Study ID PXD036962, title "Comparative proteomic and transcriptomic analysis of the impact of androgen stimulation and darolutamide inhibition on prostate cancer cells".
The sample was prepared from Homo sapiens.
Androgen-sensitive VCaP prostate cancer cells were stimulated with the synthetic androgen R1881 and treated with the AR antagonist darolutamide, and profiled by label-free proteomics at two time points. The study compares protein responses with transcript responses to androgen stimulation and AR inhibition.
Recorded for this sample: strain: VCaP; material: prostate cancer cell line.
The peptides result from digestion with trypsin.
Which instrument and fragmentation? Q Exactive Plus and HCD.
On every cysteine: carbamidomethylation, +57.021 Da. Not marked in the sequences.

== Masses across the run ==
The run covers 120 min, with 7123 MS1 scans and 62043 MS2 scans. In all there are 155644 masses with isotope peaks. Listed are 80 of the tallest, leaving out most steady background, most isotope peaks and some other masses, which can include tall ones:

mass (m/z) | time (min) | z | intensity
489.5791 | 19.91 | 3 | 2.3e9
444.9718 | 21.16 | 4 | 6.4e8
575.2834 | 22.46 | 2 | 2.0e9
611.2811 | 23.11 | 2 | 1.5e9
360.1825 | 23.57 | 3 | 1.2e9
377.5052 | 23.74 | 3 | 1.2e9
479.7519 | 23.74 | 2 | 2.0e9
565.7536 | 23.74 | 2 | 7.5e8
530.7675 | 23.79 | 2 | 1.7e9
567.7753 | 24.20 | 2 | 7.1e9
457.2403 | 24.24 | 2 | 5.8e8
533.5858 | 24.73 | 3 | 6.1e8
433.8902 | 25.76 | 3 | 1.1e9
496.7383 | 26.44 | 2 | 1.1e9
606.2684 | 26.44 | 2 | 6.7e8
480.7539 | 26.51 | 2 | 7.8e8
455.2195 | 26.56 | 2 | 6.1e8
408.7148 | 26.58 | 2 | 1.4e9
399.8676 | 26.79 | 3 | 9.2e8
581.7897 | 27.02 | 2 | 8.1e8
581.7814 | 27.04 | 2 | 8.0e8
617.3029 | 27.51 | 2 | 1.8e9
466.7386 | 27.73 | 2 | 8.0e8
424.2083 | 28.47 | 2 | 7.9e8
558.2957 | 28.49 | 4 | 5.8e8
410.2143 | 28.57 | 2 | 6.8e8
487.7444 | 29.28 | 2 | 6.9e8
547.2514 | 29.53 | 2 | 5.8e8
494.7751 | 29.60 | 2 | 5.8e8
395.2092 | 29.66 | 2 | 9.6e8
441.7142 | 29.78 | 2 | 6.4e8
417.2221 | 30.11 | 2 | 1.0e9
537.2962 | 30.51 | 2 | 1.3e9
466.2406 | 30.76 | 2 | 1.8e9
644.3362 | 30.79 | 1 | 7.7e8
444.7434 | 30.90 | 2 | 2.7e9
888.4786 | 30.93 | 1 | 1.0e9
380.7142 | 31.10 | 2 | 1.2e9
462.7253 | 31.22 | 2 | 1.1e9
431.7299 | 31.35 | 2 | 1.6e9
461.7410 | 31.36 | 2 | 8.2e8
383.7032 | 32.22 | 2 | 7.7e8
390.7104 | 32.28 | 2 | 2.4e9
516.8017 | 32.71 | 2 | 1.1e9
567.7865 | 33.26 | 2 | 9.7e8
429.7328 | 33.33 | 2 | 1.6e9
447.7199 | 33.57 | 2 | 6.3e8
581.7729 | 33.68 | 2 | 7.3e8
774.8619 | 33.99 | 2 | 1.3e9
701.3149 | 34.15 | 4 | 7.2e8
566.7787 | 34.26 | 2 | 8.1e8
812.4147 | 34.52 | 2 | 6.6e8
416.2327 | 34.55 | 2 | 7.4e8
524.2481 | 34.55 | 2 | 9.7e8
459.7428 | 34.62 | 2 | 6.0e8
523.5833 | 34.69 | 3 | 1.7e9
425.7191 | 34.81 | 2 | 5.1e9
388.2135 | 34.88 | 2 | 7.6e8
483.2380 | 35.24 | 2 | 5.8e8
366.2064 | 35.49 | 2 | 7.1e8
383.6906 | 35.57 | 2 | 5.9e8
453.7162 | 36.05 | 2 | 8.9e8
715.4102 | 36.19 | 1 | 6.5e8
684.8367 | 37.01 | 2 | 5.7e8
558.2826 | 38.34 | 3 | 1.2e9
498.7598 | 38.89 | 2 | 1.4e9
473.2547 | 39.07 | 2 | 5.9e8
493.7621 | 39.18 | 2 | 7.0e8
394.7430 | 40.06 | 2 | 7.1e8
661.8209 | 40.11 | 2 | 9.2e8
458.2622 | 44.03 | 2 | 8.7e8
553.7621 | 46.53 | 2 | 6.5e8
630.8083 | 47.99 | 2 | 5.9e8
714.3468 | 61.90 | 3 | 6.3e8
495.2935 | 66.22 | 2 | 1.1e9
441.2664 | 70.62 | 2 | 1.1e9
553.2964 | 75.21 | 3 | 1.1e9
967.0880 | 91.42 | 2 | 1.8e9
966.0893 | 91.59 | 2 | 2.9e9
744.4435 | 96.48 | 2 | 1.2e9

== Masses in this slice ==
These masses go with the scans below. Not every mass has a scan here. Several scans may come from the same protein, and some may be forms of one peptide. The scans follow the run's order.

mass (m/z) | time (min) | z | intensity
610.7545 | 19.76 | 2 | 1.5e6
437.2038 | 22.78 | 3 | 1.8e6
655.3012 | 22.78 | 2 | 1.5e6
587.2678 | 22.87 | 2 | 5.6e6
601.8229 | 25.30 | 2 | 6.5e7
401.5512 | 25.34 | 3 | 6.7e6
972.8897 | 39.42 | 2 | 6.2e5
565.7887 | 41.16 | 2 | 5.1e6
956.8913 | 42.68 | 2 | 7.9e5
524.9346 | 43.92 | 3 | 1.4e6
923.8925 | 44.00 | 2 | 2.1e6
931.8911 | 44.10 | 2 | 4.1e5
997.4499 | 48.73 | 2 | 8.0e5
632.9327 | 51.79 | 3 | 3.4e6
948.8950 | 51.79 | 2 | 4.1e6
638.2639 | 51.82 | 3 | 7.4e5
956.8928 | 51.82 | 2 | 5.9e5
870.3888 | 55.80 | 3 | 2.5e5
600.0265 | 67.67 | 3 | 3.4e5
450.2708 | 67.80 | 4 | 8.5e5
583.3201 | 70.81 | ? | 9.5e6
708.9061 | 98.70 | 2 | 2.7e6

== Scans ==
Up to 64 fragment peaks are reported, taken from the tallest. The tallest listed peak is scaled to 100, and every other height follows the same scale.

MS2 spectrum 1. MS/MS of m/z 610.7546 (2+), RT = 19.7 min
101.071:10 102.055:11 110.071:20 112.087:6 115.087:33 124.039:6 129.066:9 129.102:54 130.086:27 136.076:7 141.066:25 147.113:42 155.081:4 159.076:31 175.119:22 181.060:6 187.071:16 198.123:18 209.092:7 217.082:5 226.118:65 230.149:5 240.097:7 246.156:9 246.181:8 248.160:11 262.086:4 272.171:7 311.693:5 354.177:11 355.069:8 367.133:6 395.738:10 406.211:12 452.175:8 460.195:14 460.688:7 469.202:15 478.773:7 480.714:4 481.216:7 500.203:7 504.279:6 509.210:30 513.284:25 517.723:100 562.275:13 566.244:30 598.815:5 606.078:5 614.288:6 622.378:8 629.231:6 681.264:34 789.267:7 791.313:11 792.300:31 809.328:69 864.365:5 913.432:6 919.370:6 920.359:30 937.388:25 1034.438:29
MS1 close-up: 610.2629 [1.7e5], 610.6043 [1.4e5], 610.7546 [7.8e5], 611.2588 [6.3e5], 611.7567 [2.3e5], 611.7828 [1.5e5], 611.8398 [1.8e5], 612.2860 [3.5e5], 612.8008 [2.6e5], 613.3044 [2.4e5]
Best candidate: GEPQQDCCVK, secure
Peak identities: 101.071 [imm Q]; 102.055 [imm E]; 129.102 [y1-18]; 130.086 [y1-17]; 147.113 [y1]; 159.076 [a2]; 187.071 [b2]; 198.123 [internal-PQ-28]; 226.118 [internal-PQ]; 246.181 [y2]; 354.177 [internal-PQQ]; 406.211 [y3]; 460.195 [y7-18^2+]; 460.688 [y7-17^2+]; 469.202 [internal-PQQD]; 509.210 [y8-17^2+]; 517.723 [y8^2+]; 566.244 [y4]; 629.231 [internal-PQQDC]; 681.264 [y5]; 789.267 [internal-PQQDCC]; 791.313 [y6-18]; 792.300 [y6-17]; 809.328 [y6]; 919.370 [y7-18]; 920.359 [y7-17]; 937.388 [y7]; 1034.438 [y8]

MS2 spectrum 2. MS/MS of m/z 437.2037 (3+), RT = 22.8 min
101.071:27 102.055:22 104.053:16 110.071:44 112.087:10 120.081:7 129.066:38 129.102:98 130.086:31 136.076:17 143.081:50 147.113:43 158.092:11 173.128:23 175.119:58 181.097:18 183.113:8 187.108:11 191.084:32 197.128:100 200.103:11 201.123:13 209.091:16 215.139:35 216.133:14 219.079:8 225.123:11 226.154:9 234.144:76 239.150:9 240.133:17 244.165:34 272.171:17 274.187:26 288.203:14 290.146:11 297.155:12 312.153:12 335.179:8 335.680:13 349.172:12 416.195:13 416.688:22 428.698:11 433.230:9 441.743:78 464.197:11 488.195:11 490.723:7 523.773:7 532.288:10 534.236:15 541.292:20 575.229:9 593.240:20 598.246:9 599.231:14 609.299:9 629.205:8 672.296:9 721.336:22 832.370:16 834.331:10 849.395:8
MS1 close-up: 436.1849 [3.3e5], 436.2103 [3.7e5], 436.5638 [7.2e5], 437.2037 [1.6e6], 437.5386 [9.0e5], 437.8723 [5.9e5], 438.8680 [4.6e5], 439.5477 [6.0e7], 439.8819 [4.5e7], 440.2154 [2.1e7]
Best candidate: EISMQKEDDSK, secure
Peak identities: 101.071 [imm Q]; 102.055 [a1]; 104.053 [imm M]; 129.102 [y1-18]; 130.086 [y1-17]; 147.113 [y1]; 215.139 [a2]; 216.133 [y2-18]; 225.123 [b2-18]; 234.144 [y2]; 312.153 [b3-18]; 349.172 [y3]; 416.195 [y7-18^2+]; 416.688 [y7-17^2+]; 464.197 [y4]; 488.195 [internal-KEDD]; 490.723 [y8^2+]; 534.236 [y9^2+]; 575.229 [y5-18]; 593.240 [y5]; 721.336 [y6]; 832.370 [y7-17]; 849.395 [y7]

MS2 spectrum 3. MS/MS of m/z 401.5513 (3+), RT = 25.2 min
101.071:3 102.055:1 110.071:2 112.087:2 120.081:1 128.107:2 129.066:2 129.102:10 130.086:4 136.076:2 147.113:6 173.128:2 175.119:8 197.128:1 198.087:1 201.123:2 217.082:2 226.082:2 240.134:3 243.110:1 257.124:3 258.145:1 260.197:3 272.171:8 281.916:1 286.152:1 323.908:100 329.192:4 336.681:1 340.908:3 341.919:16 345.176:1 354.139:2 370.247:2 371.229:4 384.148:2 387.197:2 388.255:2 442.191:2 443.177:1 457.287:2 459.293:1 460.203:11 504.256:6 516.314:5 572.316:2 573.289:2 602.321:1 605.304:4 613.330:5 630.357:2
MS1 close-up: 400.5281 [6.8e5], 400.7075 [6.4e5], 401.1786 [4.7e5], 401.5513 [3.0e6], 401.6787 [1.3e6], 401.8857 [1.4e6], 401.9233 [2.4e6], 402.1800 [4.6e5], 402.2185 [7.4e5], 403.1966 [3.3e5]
Best candidate: KESDLNGAQIK, secure
Peak identities: 101.071 [imm Q]; 102.055 [imm E]; 129.102 [y1-18]; 130.086 [y1-17]; 147.113 [y1]; 240.134 [b2-18]; 243.110 [internal-NGA]; 257.124 [internal-GAQ]; 258.145 [b2]; 260.197 [y2]; 345.176 [b3]; 370.247 [y3-18]; 371.229 [y3-17]; 388.255 [y3]; 442.191 [b4-18]; 443.177 [b4-17]; 459.293 [y4]; 460.203 [b4]; 516.314 [y5]; 573.289 [b5]; 613.330 [y6-17]; 630.357 [y6]

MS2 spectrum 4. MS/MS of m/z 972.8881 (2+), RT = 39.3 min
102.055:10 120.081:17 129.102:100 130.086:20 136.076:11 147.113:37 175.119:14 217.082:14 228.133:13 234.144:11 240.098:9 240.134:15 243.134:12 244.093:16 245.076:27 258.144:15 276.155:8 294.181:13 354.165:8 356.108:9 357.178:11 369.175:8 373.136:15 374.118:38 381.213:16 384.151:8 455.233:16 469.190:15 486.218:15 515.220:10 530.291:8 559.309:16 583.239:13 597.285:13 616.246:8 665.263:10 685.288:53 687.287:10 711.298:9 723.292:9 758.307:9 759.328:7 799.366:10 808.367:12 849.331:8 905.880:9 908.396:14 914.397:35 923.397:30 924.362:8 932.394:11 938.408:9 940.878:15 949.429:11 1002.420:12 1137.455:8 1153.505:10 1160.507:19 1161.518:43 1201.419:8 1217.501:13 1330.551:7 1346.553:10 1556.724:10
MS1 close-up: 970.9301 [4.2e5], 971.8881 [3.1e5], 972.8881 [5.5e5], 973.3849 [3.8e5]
Best candidate: DEELEKDTM[Oxidation]DNW[Dioxidation]DEK, probable
Peak identities: 102.055 [imm E]; 129.102 [y1-18]; 130.086 [y1-17]; 147.113 [y1]; 217.082 [a2]; 245.076 [b2]; 258.144 [y2-18]; 276.155 [y2]; 356.108 [b3-18]; 374.118 [b3]; 469.190 [b4-18]; 616.246 [b5]; 665.263 [y10^2+]; 723.292 [y5]; 940.878 [prec-64^2+]; 1201.419 [y9]

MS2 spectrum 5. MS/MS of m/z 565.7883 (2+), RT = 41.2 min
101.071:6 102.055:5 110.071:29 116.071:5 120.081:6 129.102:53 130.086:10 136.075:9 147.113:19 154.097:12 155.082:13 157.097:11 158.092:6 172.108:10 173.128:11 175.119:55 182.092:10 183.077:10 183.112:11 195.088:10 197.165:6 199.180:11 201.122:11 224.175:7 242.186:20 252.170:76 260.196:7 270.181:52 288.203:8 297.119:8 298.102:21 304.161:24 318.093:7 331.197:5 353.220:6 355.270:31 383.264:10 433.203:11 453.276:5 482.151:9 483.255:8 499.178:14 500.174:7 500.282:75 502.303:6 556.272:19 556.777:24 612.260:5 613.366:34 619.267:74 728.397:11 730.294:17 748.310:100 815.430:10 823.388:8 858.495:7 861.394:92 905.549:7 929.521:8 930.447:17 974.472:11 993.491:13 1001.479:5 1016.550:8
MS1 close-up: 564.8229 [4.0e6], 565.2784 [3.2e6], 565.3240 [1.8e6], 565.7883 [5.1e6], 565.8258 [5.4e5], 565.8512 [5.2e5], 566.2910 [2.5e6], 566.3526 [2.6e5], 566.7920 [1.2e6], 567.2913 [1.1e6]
Best candidate: [Formyl]-KLLEGEEER, favoured; or K[Formyl]LLEGEEER, outside chance
Too few site-determining ions to place the modification firmly.
Peak identities for the leading candidate: 102.055 [imm E]; 129.102 [a1]; 157.097 [b1]; 158.092 [y1-17]; 175.119 [y1]; 242.186 [a2]; 252.170 [b2-18]; 270.181 [b2]; 304.161 [y2]; 355.270 [a3]; 383.264 [b3]; 433.203 [y3]; 556.777 [prec-18^2+]; 619.267 [y5]; 730.294 [y6-18]; 748.310 [y6]; 861.394 [y7]; 974.472 [y8]

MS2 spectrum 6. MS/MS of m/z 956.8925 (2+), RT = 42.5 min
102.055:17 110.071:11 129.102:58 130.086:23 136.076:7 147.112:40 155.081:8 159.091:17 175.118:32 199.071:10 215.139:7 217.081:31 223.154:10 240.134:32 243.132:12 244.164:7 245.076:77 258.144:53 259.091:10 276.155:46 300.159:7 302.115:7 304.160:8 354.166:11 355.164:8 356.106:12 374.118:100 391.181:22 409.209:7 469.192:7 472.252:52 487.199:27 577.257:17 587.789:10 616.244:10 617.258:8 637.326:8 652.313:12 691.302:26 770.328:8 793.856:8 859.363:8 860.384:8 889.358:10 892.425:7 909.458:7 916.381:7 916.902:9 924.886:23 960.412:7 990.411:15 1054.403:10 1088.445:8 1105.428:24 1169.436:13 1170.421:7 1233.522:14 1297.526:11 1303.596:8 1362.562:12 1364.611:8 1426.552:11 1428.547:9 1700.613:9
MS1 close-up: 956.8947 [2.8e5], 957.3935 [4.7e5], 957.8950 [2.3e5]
Compared with scan 4, this peptide measures about 31.99 Da lighter. Recurring here: that scan's b2, b3, b5, y1 and y2. Moved by the same mass: that scan's y5 to 691.302, y9 to 1169.436.
Best candidate: DEELEKDTM[Oxidation]DNWDEK, secure
Peak identities: 102.055 [imm E]; 129.102 [y1-18]; 130.086 [y1-17]; 147.112 [y1]; 159.091 [imm W]; 215.139 [internal-EL-28]; 217.081 [a2]; 243.132 [internal-EL]; 245.076 [b2]; 258.144 [y2-18]; 259.091 [internal-EE]; 276.155 [y2]; 356.106 [b3-18]; 374.118 [b3]; 391.181 [y3]; 469.192 [b4-18]; 487.199 [b4]; 577.257 [y4]; 616.244 [b5]; 691.302 [y5]; 770.328 [y12^2+]; 859.363 [b7]; 924.886 [prec-64^2+]; 960.412 [b8]; 990.411 [y8-64]; 1054.403 [y8]; 1169.436 [y9]; 1297.526 [y10]

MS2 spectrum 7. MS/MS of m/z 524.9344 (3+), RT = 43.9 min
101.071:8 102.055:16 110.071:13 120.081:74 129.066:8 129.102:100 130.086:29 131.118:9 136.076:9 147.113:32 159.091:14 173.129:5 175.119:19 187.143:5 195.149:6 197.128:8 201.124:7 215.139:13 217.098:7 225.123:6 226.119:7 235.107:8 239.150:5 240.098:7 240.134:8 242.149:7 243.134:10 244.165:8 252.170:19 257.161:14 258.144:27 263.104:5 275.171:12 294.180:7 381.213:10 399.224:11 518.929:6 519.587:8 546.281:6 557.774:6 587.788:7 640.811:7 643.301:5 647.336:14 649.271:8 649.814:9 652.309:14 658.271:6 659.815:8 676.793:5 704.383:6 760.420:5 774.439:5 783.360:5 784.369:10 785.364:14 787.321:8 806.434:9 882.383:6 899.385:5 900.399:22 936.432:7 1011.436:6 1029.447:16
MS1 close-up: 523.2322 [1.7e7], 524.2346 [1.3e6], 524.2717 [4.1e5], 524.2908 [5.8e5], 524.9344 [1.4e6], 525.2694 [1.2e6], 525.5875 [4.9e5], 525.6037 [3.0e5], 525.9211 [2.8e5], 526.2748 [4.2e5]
Best candidate: [Formyl]-IKELEQEREDQK, uncertain
Peak identities: 101.071 [imm Q]; 102.055 [imm E]; 129.102 [y1-18]; 130.086 [y1-17]; 147.113 [y1]; 252.170 [b2-18]; 257.161 [y2-18]; 258.144 [y2-17]; 275.171 [y2]; 381.213 [b3-18]; 399.224 [b3]; 518.929 [prec-18^3+]; 587.788 [y9^2+]; 640.811 [b10-18^2+]; 643.301 [y10-18^2+]; 649.814 [b10^2+]; 652.309 [y10^2+]

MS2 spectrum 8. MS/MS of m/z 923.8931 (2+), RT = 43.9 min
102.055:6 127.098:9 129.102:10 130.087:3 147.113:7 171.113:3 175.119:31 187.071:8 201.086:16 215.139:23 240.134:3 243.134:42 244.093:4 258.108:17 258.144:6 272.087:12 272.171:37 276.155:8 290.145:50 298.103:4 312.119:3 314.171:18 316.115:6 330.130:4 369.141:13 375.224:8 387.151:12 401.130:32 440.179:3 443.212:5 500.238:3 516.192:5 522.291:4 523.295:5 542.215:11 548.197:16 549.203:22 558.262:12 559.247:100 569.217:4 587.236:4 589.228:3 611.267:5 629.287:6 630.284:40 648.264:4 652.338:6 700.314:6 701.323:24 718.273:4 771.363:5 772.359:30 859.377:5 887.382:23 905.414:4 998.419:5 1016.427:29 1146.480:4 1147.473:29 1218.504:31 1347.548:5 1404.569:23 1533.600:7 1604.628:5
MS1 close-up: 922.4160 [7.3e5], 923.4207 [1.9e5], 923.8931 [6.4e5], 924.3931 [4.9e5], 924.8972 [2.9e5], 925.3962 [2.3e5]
Best candidate: LEAEGEAMEDAAAPGDDR, secure
Peak identities: 102.055 [imm E]; 175.119 [y1]; 187.071 [internal-EG]; 201.086 [internal-EA]; 215.139 [a2]; 240.134 [internal-AAP]; 243.134 [b2]; 258.108 [internal-AEG]; 290.145 [y2]; 298.103 [internal-EGE-18]; 312.119 [internal-EAE-18]; 314.171 [b3]; 316.115 [internal-EGE]; 330.130 [internal-EAE]; 387.151 [internal-EAEG]; 443.212 [b4]; 500.238 [b5]; 542.215 [y5-17]; 559.247 [y5]; 611.267 [b6-18]; 630.284 [y6]; 700.314 [b7]; 701.323 [y7]; 772.359 [y8]; 887.382 [y9]; 998.419 [y10-18]; 1016.427 [y10]; 1147.473 [y11]; 1218.504 [y12]; 1347.548 [y13]; 1404.569 [y14]; 1533.600 [y15]

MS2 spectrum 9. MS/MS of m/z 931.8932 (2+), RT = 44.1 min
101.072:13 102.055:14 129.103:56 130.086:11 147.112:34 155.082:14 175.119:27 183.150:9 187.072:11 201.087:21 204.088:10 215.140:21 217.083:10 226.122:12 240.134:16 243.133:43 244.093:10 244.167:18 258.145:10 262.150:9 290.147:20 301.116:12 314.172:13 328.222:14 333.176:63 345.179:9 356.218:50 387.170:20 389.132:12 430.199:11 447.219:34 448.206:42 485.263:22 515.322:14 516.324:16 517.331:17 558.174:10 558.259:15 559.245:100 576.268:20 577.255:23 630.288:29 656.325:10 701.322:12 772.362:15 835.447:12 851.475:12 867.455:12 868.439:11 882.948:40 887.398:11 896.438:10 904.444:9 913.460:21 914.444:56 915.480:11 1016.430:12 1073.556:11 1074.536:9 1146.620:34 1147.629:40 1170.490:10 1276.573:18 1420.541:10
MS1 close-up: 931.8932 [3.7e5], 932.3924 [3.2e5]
Against scan 8, the neutral mass is about 16.00 Da heavier. The peaks in common include scan 8's y1, y2, y5, y6, y7, y8, y9 and y10. Moved by the same mass: scan 8's y14 to 1420.541.
Best candidate: LEAEGEAM[Oxidation]EDAAAPGDDR, secure
Peak identities: 102.055 [imm E]; 175.119 [y1]; 215.140 [a2]; 240.134 [internal-AAP]; 243.133 [b2]; 290.147 [y2]; 314.172 [b3]; 387.170 [y3-18]; 559.245 [y5]; 630.288 [y6]; 701.322 [y7]; 772.362 [y8]; 887.398 [y9]; 1016.430 [y10]; 1420.541 [y14]

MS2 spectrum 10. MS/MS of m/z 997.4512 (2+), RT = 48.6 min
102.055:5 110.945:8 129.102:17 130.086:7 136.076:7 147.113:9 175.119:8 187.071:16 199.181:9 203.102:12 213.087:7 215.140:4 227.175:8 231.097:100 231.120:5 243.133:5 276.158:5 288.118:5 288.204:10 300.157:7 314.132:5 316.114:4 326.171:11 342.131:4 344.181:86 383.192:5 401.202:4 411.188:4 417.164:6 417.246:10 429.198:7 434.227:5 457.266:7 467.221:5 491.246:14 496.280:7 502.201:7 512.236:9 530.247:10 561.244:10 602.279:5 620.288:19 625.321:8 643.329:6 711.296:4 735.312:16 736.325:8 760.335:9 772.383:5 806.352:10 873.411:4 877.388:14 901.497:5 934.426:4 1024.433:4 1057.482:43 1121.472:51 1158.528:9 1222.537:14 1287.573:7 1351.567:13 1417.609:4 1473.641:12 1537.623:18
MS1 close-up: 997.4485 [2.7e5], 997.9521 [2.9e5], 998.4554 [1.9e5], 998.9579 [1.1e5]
Best candidate: TELLGEETPM[Oxidation]AADEGSAEK, secure
Peak identities: 102.055 [imm E]; 129.102 [y1-18]; 130.086 [y1-17]; 147.113 [y1]; 187.071 [internal-GE]; 199.181 [internal-LL-28]; 203.102 [a2]; 213.087 [b2-18]; 215.140 [internal-EL-28]; 227.175 [internal-LL]; 231.097 [b2]; 243.133 [internal-EL]; 276.158 [y2]; 288.118 [internal-SAE]; 300.157 [internal-LGE]; 316.114 [internal-GEE]; 326.171 [b3-18]; 344.181 [b3]; 417.164 [internal-GEET]; 429.198 [internal-LGEE]; 434.227 [y4]; 457.266 [b4]; 491.246 [y5]; 496.280 [b5-18]; 561.244 [y11^2+]; 602.279 [y6-18]; 620.288 [y6]; 625.321 [b6-18]; 643.329 [b6]; 735.312 [y7]; 772.383 [b7]; 806.352 [y8]; 873.411 [b8]; 877.388 [y9]; 1024.433 [y10]; 1057.482 [y11-64]; 1121.472 [y11]; 1158.528 [y12-64]; 1222.537 [y12]; 1287.573 [y13-64]; 1351.567 [y13]; 1473.641 [y15-64]; 1537.623 [y15]

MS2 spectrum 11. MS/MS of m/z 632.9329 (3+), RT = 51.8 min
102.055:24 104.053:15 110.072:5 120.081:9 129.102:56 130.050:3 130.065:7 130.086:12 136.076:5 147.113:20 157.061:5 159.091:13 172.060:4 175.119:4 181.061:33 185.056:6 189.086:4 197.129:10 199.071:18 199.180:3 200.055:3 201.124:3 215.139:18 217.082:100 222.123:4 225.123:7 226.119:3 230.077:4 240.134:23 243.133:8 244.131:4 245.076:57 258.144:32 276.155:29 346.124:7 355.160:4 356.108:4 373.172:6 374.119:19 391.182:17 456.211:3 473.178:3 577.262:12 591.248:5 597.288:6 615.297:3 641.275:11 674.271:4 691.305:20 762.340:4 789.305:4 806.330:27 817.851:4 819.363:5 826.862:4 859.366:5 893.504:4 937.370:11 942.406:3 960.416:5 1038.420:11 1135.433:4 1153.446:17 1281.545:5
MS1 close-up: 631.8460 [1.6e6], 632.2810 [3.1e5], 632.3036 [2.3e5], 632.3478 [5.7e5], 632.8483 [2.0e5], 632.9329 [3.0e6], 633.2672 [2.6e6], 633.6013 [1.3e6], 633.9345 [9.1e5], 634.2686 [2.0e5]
Compared with scan 6, this peptide measures about 15.99 Da lighter. Recurring here: that scan's b3, b7, b8, y1, y2, y3, y4 and y5. Moved by the same mass, divided by the ion's charge: that scan's y8 to 1038.420, y9 to 1153.446, y10 to 1281.545, y12^2+ to 762.340.
Best candidate: DEELEKDTMDNWDEK, secure
Peak identities: 102.055 [imm E]; 104.053 [imm M]; 129.102 [y1-18]; 130.086 [y1-17]; 147.113 [y1]; 159.091 [imm W]; 215.139 [internal-EL-28]; 217.082 [a2]; 225.123 [internal-EL-18]; 230.077 [internal-DN]; 243.133 [internal-EL]; 244.131 [internal-KD]; 245.076 [b2]; 258.144 [y2-18]; 276.155 [y2]; 346.124 [a3]; 356.108 [b3-18]; 373.172 [y3-18]; 374.119 [b3]; 391.182 [y3]; 577.262 [y4]; 641.275 [y10^2+]; 674.271 [y5-17]; 691.305 [y5]; 762.340 [y12^2+]; 789.305 [y6-17]; 806.330 [y6]; 817.851 [y13-18^2+]; 826.862 [y13^2+]; 859.366 [b7]; 937.370 [y7]; 942.406 [b8-18]; 960.416 [b8]; 1038.420 [y8]; 1135.433 [y9-18]; 1153.446 [y9]; 1281.545 [y10]

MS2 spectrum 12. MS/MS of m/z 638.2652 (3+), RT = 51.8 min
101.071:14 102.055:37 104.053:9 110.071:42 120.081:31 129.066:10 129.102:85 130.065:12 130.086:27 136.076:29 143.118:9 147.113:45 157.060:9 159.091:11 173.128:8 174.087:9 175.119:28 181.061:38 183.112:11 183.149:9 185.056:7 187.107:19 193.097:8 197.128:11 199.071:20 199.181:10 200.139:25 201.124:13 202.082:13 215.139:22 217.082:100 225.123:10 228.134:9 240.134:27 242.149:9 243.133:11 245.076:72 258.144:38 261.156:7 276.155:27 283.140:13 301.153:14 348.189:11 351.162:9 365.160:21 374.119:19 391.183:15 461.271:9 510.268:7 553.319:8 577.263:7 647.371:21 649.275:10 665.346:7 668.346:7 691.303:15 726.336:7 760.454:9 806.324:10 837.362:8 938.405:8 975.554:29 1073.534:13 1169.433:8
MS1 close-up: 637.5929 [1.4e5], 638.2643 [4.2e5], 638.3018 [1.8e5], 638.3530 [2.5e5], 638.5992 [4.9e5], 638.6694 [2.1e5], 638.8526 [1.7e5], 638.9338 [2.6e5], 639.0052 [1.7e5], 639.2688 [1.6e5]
Same neutral mass as scan 6, at another charge, but 9 min later. Recurring here: scan 6's b2, b3, y1, y2, y3, y4, y5 and y9.
Best candidate: DEELEKDTM[Oxidation]DNWDEK, secure
Peak identities: 102.055 [imm E]; 104.053 [imm M]; 129.102 [y1-18]; 130.086 [y1-17]; 147.113 [y1]; 159.091 [imm W]; 217.082 [a2]; 245.076 [b2]; 258.144 [y2-18]; 276.155 [y2]; 374.119 [b3]; 391.183 [y3]; 577.263 [y4]; 649.275 [y10^2+]; 691.303 [y5]; 726.336 [b6-18]; 806.324 [y6]; 1169.433 [y9]

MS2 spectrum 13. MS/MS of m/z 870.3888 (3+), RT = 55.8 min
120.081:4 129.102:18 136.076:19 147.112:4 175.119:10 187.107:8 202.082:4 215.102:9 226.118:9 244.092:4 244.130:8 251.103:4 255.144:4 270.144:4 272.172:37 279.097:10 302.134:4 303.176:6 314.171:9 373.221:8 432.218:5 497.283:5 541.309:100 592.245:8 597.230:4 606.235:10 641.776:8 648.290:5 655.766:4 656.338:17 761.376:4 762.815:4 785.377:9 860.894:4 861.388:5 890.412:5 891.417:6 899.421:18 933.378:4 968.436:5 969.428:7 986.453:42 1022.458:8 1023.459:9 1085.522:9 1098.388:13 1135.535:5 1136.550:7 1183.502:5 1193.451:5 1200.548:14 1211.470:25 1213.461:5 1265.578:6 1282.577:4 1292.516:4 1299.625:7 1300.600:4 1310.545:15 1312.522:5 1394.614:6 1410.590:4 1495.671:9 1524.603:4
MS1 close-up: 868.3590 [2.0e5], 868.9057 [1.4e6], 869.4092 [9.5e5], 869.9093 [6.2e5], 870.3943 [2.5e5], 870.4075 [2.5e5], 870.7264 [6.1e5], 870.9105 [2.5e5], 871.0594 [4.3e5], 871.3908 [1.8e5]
Best candidate: YDSDGDKSDDLVVDVSNEDPATPR, secure
Peak identities: 136.076 [imm Y]; 175.119 [y1]; 187.107 [internal-VS]; 202.082 [internal-SN]; 215.102 [internal-VD]; 244.092 [internal-NE]; 244.130 [internal-DK]; 251.103 [a2]; 255.144 [y2-17]; 270.144 [internal-PAT]; 272.172 [y2]; 279.097 [b2]; 302.134 [internal-DVS]; 314.171 [internal-VVD]; 373.221 [y3]; 541.309 [y5]; 597.230 [b11-18^2+]; 606.235 [b11^2+]; 655.766 [b12^2+]; 656.338 [y6]; 762.815 [b14^2+]; 785.377 [y7]; 899.421 [y8]; 968.436 [y9-18]; 969.428 [y9-17]; 986.453 [y9]; 1085.522 [y10]; 1098.388 [b10]; 1193.451 [b11-18]; 1200.548 [y11]; 1211.470 [b11]; 1282.577 [y12-17]; 1292.516 [b12-18]; 1299.625 [y12]; 1310.545 [b12]

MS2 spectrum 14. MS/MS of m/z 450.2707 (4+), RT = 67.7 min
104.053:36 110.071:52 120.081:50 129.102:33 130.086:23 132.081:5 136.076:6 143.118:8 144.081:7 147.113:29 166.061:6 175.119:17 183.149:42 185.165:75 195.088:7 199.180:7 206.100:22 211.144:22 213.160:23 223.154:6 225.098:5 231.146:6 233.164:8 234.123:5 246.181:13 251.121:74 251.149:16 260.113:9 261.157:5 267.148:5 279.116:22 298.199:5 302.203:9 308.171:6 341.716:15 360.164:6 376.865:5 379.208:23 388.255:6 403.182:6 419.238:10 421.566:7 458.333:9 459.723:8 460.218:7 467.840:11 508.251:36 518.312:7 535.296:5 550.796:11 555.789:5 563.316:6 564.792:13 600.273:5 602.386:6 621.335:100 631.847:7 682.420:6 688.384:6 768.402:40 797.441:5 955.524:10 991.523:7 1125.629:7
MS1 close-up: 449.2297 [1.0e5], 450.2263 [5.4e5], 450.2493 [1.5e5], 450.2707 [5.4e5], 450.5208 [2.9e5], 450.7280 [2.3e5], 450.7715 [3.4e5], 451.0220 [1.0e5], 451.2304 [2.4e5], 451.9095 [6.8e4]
Best candidate: VLPILHGLGTDSHLVVK, secure
Peak identities: 110.071 [imm H]; 129.102 [y1-18]; 130.086 [y1-17]; 147.113 [y1]; 185.165 [a2]; 213.160 [b2]; 246.181 [y2]; 298.199 [y5^2+]; 308.171 [internal-LHG]; 341.716 [y6^2+]; 421.566 [y12^3+]; 458.333 [y4]; 518.312 [internal-PILHG]; 563.316 [y11^2+]; 631.847 [y12^2+]; 682.420 [y6]; 688.384 [y13^2+]; 797.441 [y7]; 955.524 [y9]; 1125.629 [y11]

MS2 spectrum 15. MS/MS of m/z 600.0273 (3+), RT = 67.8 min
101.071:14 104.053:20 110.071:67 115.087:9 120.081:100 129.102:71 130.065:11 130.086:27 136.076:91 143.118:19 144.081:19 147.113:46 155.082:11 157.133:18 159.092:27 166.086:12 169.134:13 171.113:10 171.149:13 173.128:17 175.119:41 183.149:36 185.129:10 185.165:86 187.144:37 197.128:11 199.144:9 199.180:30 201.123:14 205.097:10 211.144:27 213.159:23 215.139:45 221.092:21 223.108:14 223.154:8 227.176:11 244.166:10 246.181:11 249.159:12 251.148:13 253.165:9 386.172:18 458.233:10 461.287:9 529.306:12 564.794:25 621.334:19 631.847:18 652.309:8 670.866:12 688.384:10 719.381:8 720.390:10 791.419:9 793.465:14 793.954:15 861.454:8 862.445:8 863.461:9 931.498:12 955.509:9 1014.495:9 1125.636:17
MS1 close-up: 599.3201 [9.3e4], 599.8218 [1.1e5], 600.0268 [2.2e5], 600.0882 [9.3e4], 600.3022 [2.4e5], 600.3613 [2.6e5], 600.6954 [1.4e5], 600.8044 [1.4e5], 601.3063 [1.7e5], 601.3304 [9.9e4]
The same neutral mass as scan 14, at another charge and at about the same time. Recurring here: scan 14's b2, y1, y2, y9, y11, y12^2+ and y13^2+.
Best candidate: VLPILHGLGTDSHLVVK, secure
Peak identities: 110.071 [imm H]; 129.102 [y1-18]; 130.086 [y1-17]; 147.113 [y1]; 173.128 [y3^2+]; 185.165 [a2]; 213.159 [b2]; 246.181 [y2]; 461.287 [internal-PILH]; 529.306 [y15^3+]; 631.847 [y12^2+]; 670.866 [b13^2+]; 688.384 [y13^2+]; 793.465 [y15^2+]; 955.509 [y9]; 1125.636 [y11]

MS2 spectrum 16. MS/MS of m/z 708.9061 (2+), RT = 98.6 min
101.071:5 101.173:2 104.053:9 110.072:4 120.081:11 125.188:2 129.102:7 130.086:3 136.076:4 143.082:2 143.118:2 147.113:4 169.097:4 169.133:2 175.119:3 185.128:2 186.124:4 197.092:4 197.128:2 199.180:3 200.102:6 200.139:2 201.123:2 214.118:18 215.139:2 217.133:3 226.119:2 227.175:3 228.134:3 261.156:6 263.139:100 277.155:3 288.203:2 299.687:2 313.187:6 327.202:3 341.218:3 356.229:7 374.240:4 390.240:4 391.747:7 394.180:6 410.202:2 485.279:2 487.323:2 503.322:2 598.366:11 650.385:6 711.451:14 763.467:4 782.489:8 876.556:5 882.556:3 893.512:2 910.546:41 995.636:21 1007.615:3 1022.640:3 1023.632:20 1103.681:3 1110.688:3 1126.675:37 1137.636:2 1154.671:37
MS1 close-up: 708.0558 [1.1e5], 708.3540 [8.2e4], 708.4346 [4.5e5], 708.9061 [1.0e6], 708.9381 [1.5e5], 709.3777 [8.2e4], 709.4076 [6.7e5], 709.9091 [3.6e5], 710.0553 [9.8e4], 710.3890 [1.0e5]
Best candidate: RLNTILAQIMPF, secure
Peak identities: 101.071 [imm Q]; 104.053 [imm M]; 120.081 [imm F]; 185.128 [internal-LA]; 197.128 [internal-TI-18]; 199.180 [internal-IL-28]; 200.102 [internal-AQ]; 200.139 [internal-LN-28]; 215.139 [internal-TI]; 227.175 [internal-IL]; 228.134 [internal-LN]; 263.139 [y2]; 313.187 [internal-LAQ]; 356.229 [b6^2+]; 391.747 [b7^2+]; 394.180 [y3]; 485.279 [b4]; 598.366 [b5]; 711.451 [b6]; 782.489 [b7]; 882.556 [a8]; 893.512 [b8-17]; 910.546 [b8]; 995.636 [a9]; 1023.632 [b9]; 1126.675 [a10]; 1137.636 [b10-17]; 1154.671 [b10]

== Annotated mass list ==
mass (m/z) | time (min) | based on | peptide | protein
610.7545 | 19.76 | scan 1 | GEPQQDCCVK | EHMT1
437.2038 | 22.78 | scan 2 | EISMQKEDDSK | DSP
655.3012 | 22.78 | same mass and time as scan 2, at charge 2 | EISMQKEDDSK | DSP
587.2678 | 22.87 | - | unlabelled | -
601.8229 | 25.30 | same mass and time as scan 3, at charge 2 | KESDLNGAQIK | LMNB1
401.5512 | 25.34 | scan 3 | KESDLNGAQIK | LMNB1
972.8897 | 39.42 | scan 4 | DEELEKDTM[Oxidation]DNW[Dioxidation]DEK | ZC3H15
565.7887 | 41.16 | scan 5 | [Formyl]-KLLEGEEER (site uncertain) | LMNB1 (or a close relative)
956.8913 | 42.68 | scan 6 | DEELEKDTM[Oxidation]DNWDEK | ZC3H15
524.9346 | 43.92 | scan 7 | [Formyl]-IKELEQEREDQK (only a guess) | SMNDC1, if the peptide is right
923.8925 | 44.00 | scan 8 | LEAEGEAMEDAAAPGDDR | NDUFV3
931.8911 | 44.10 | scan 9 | LEAEGEAM[Oxidation]EDAAAPGDDR | NDUFV3
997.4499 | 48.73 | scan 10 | TELLGEETPM[Oxidation]AADEGSAEK | EHMT1
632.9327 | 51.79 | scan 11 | DEELEKDTMDNWDEK | ZC3H15
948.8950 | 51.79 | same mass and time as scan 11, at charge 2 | DEELEKDTMDNWDEK | ZC3H15
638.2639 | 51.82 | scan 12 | DEELEKDTM[Oxidation]DNWDEK | ZC3H15
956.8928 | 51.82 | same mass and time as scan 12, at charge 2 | DEELEKDTM[Oxidation]DNWDEK | ZC3H15
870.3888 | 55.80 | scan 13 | YDSDGDKSDDLVVDVSNEDPATPR | TLE3
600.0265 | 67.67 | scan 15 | VLPILHGLGTDSHLVVK | ARAP1
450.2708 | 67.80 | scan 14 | VLPILHGLGTDSHLVVK | ARAP1
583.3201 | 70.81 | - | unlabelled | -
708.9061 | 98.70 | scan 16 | RLNTILAQIMPF | TLE3

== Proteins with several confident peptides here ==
- Scans 1 and 10: 2 peptides of Histone-lysine N-methyltransferase EHMT1 (EHMT1, Q9H9B1). These scans cover residues 13-41 of its 1298 residues.
- Scans 3 and 5: 2 peptides of Lamin-B1 (LMNB1, P20700). These scans cover residues 124-134 and 379-387 of its 586 residues. 1 of the peptides could also come from a close relative.
- Scans 13 and 16: 2 peptides of Transducin-like enhancer protein 3 (TLE3, Q04726). These scans cover residues 84-95 and 238-261 of its 772 residues.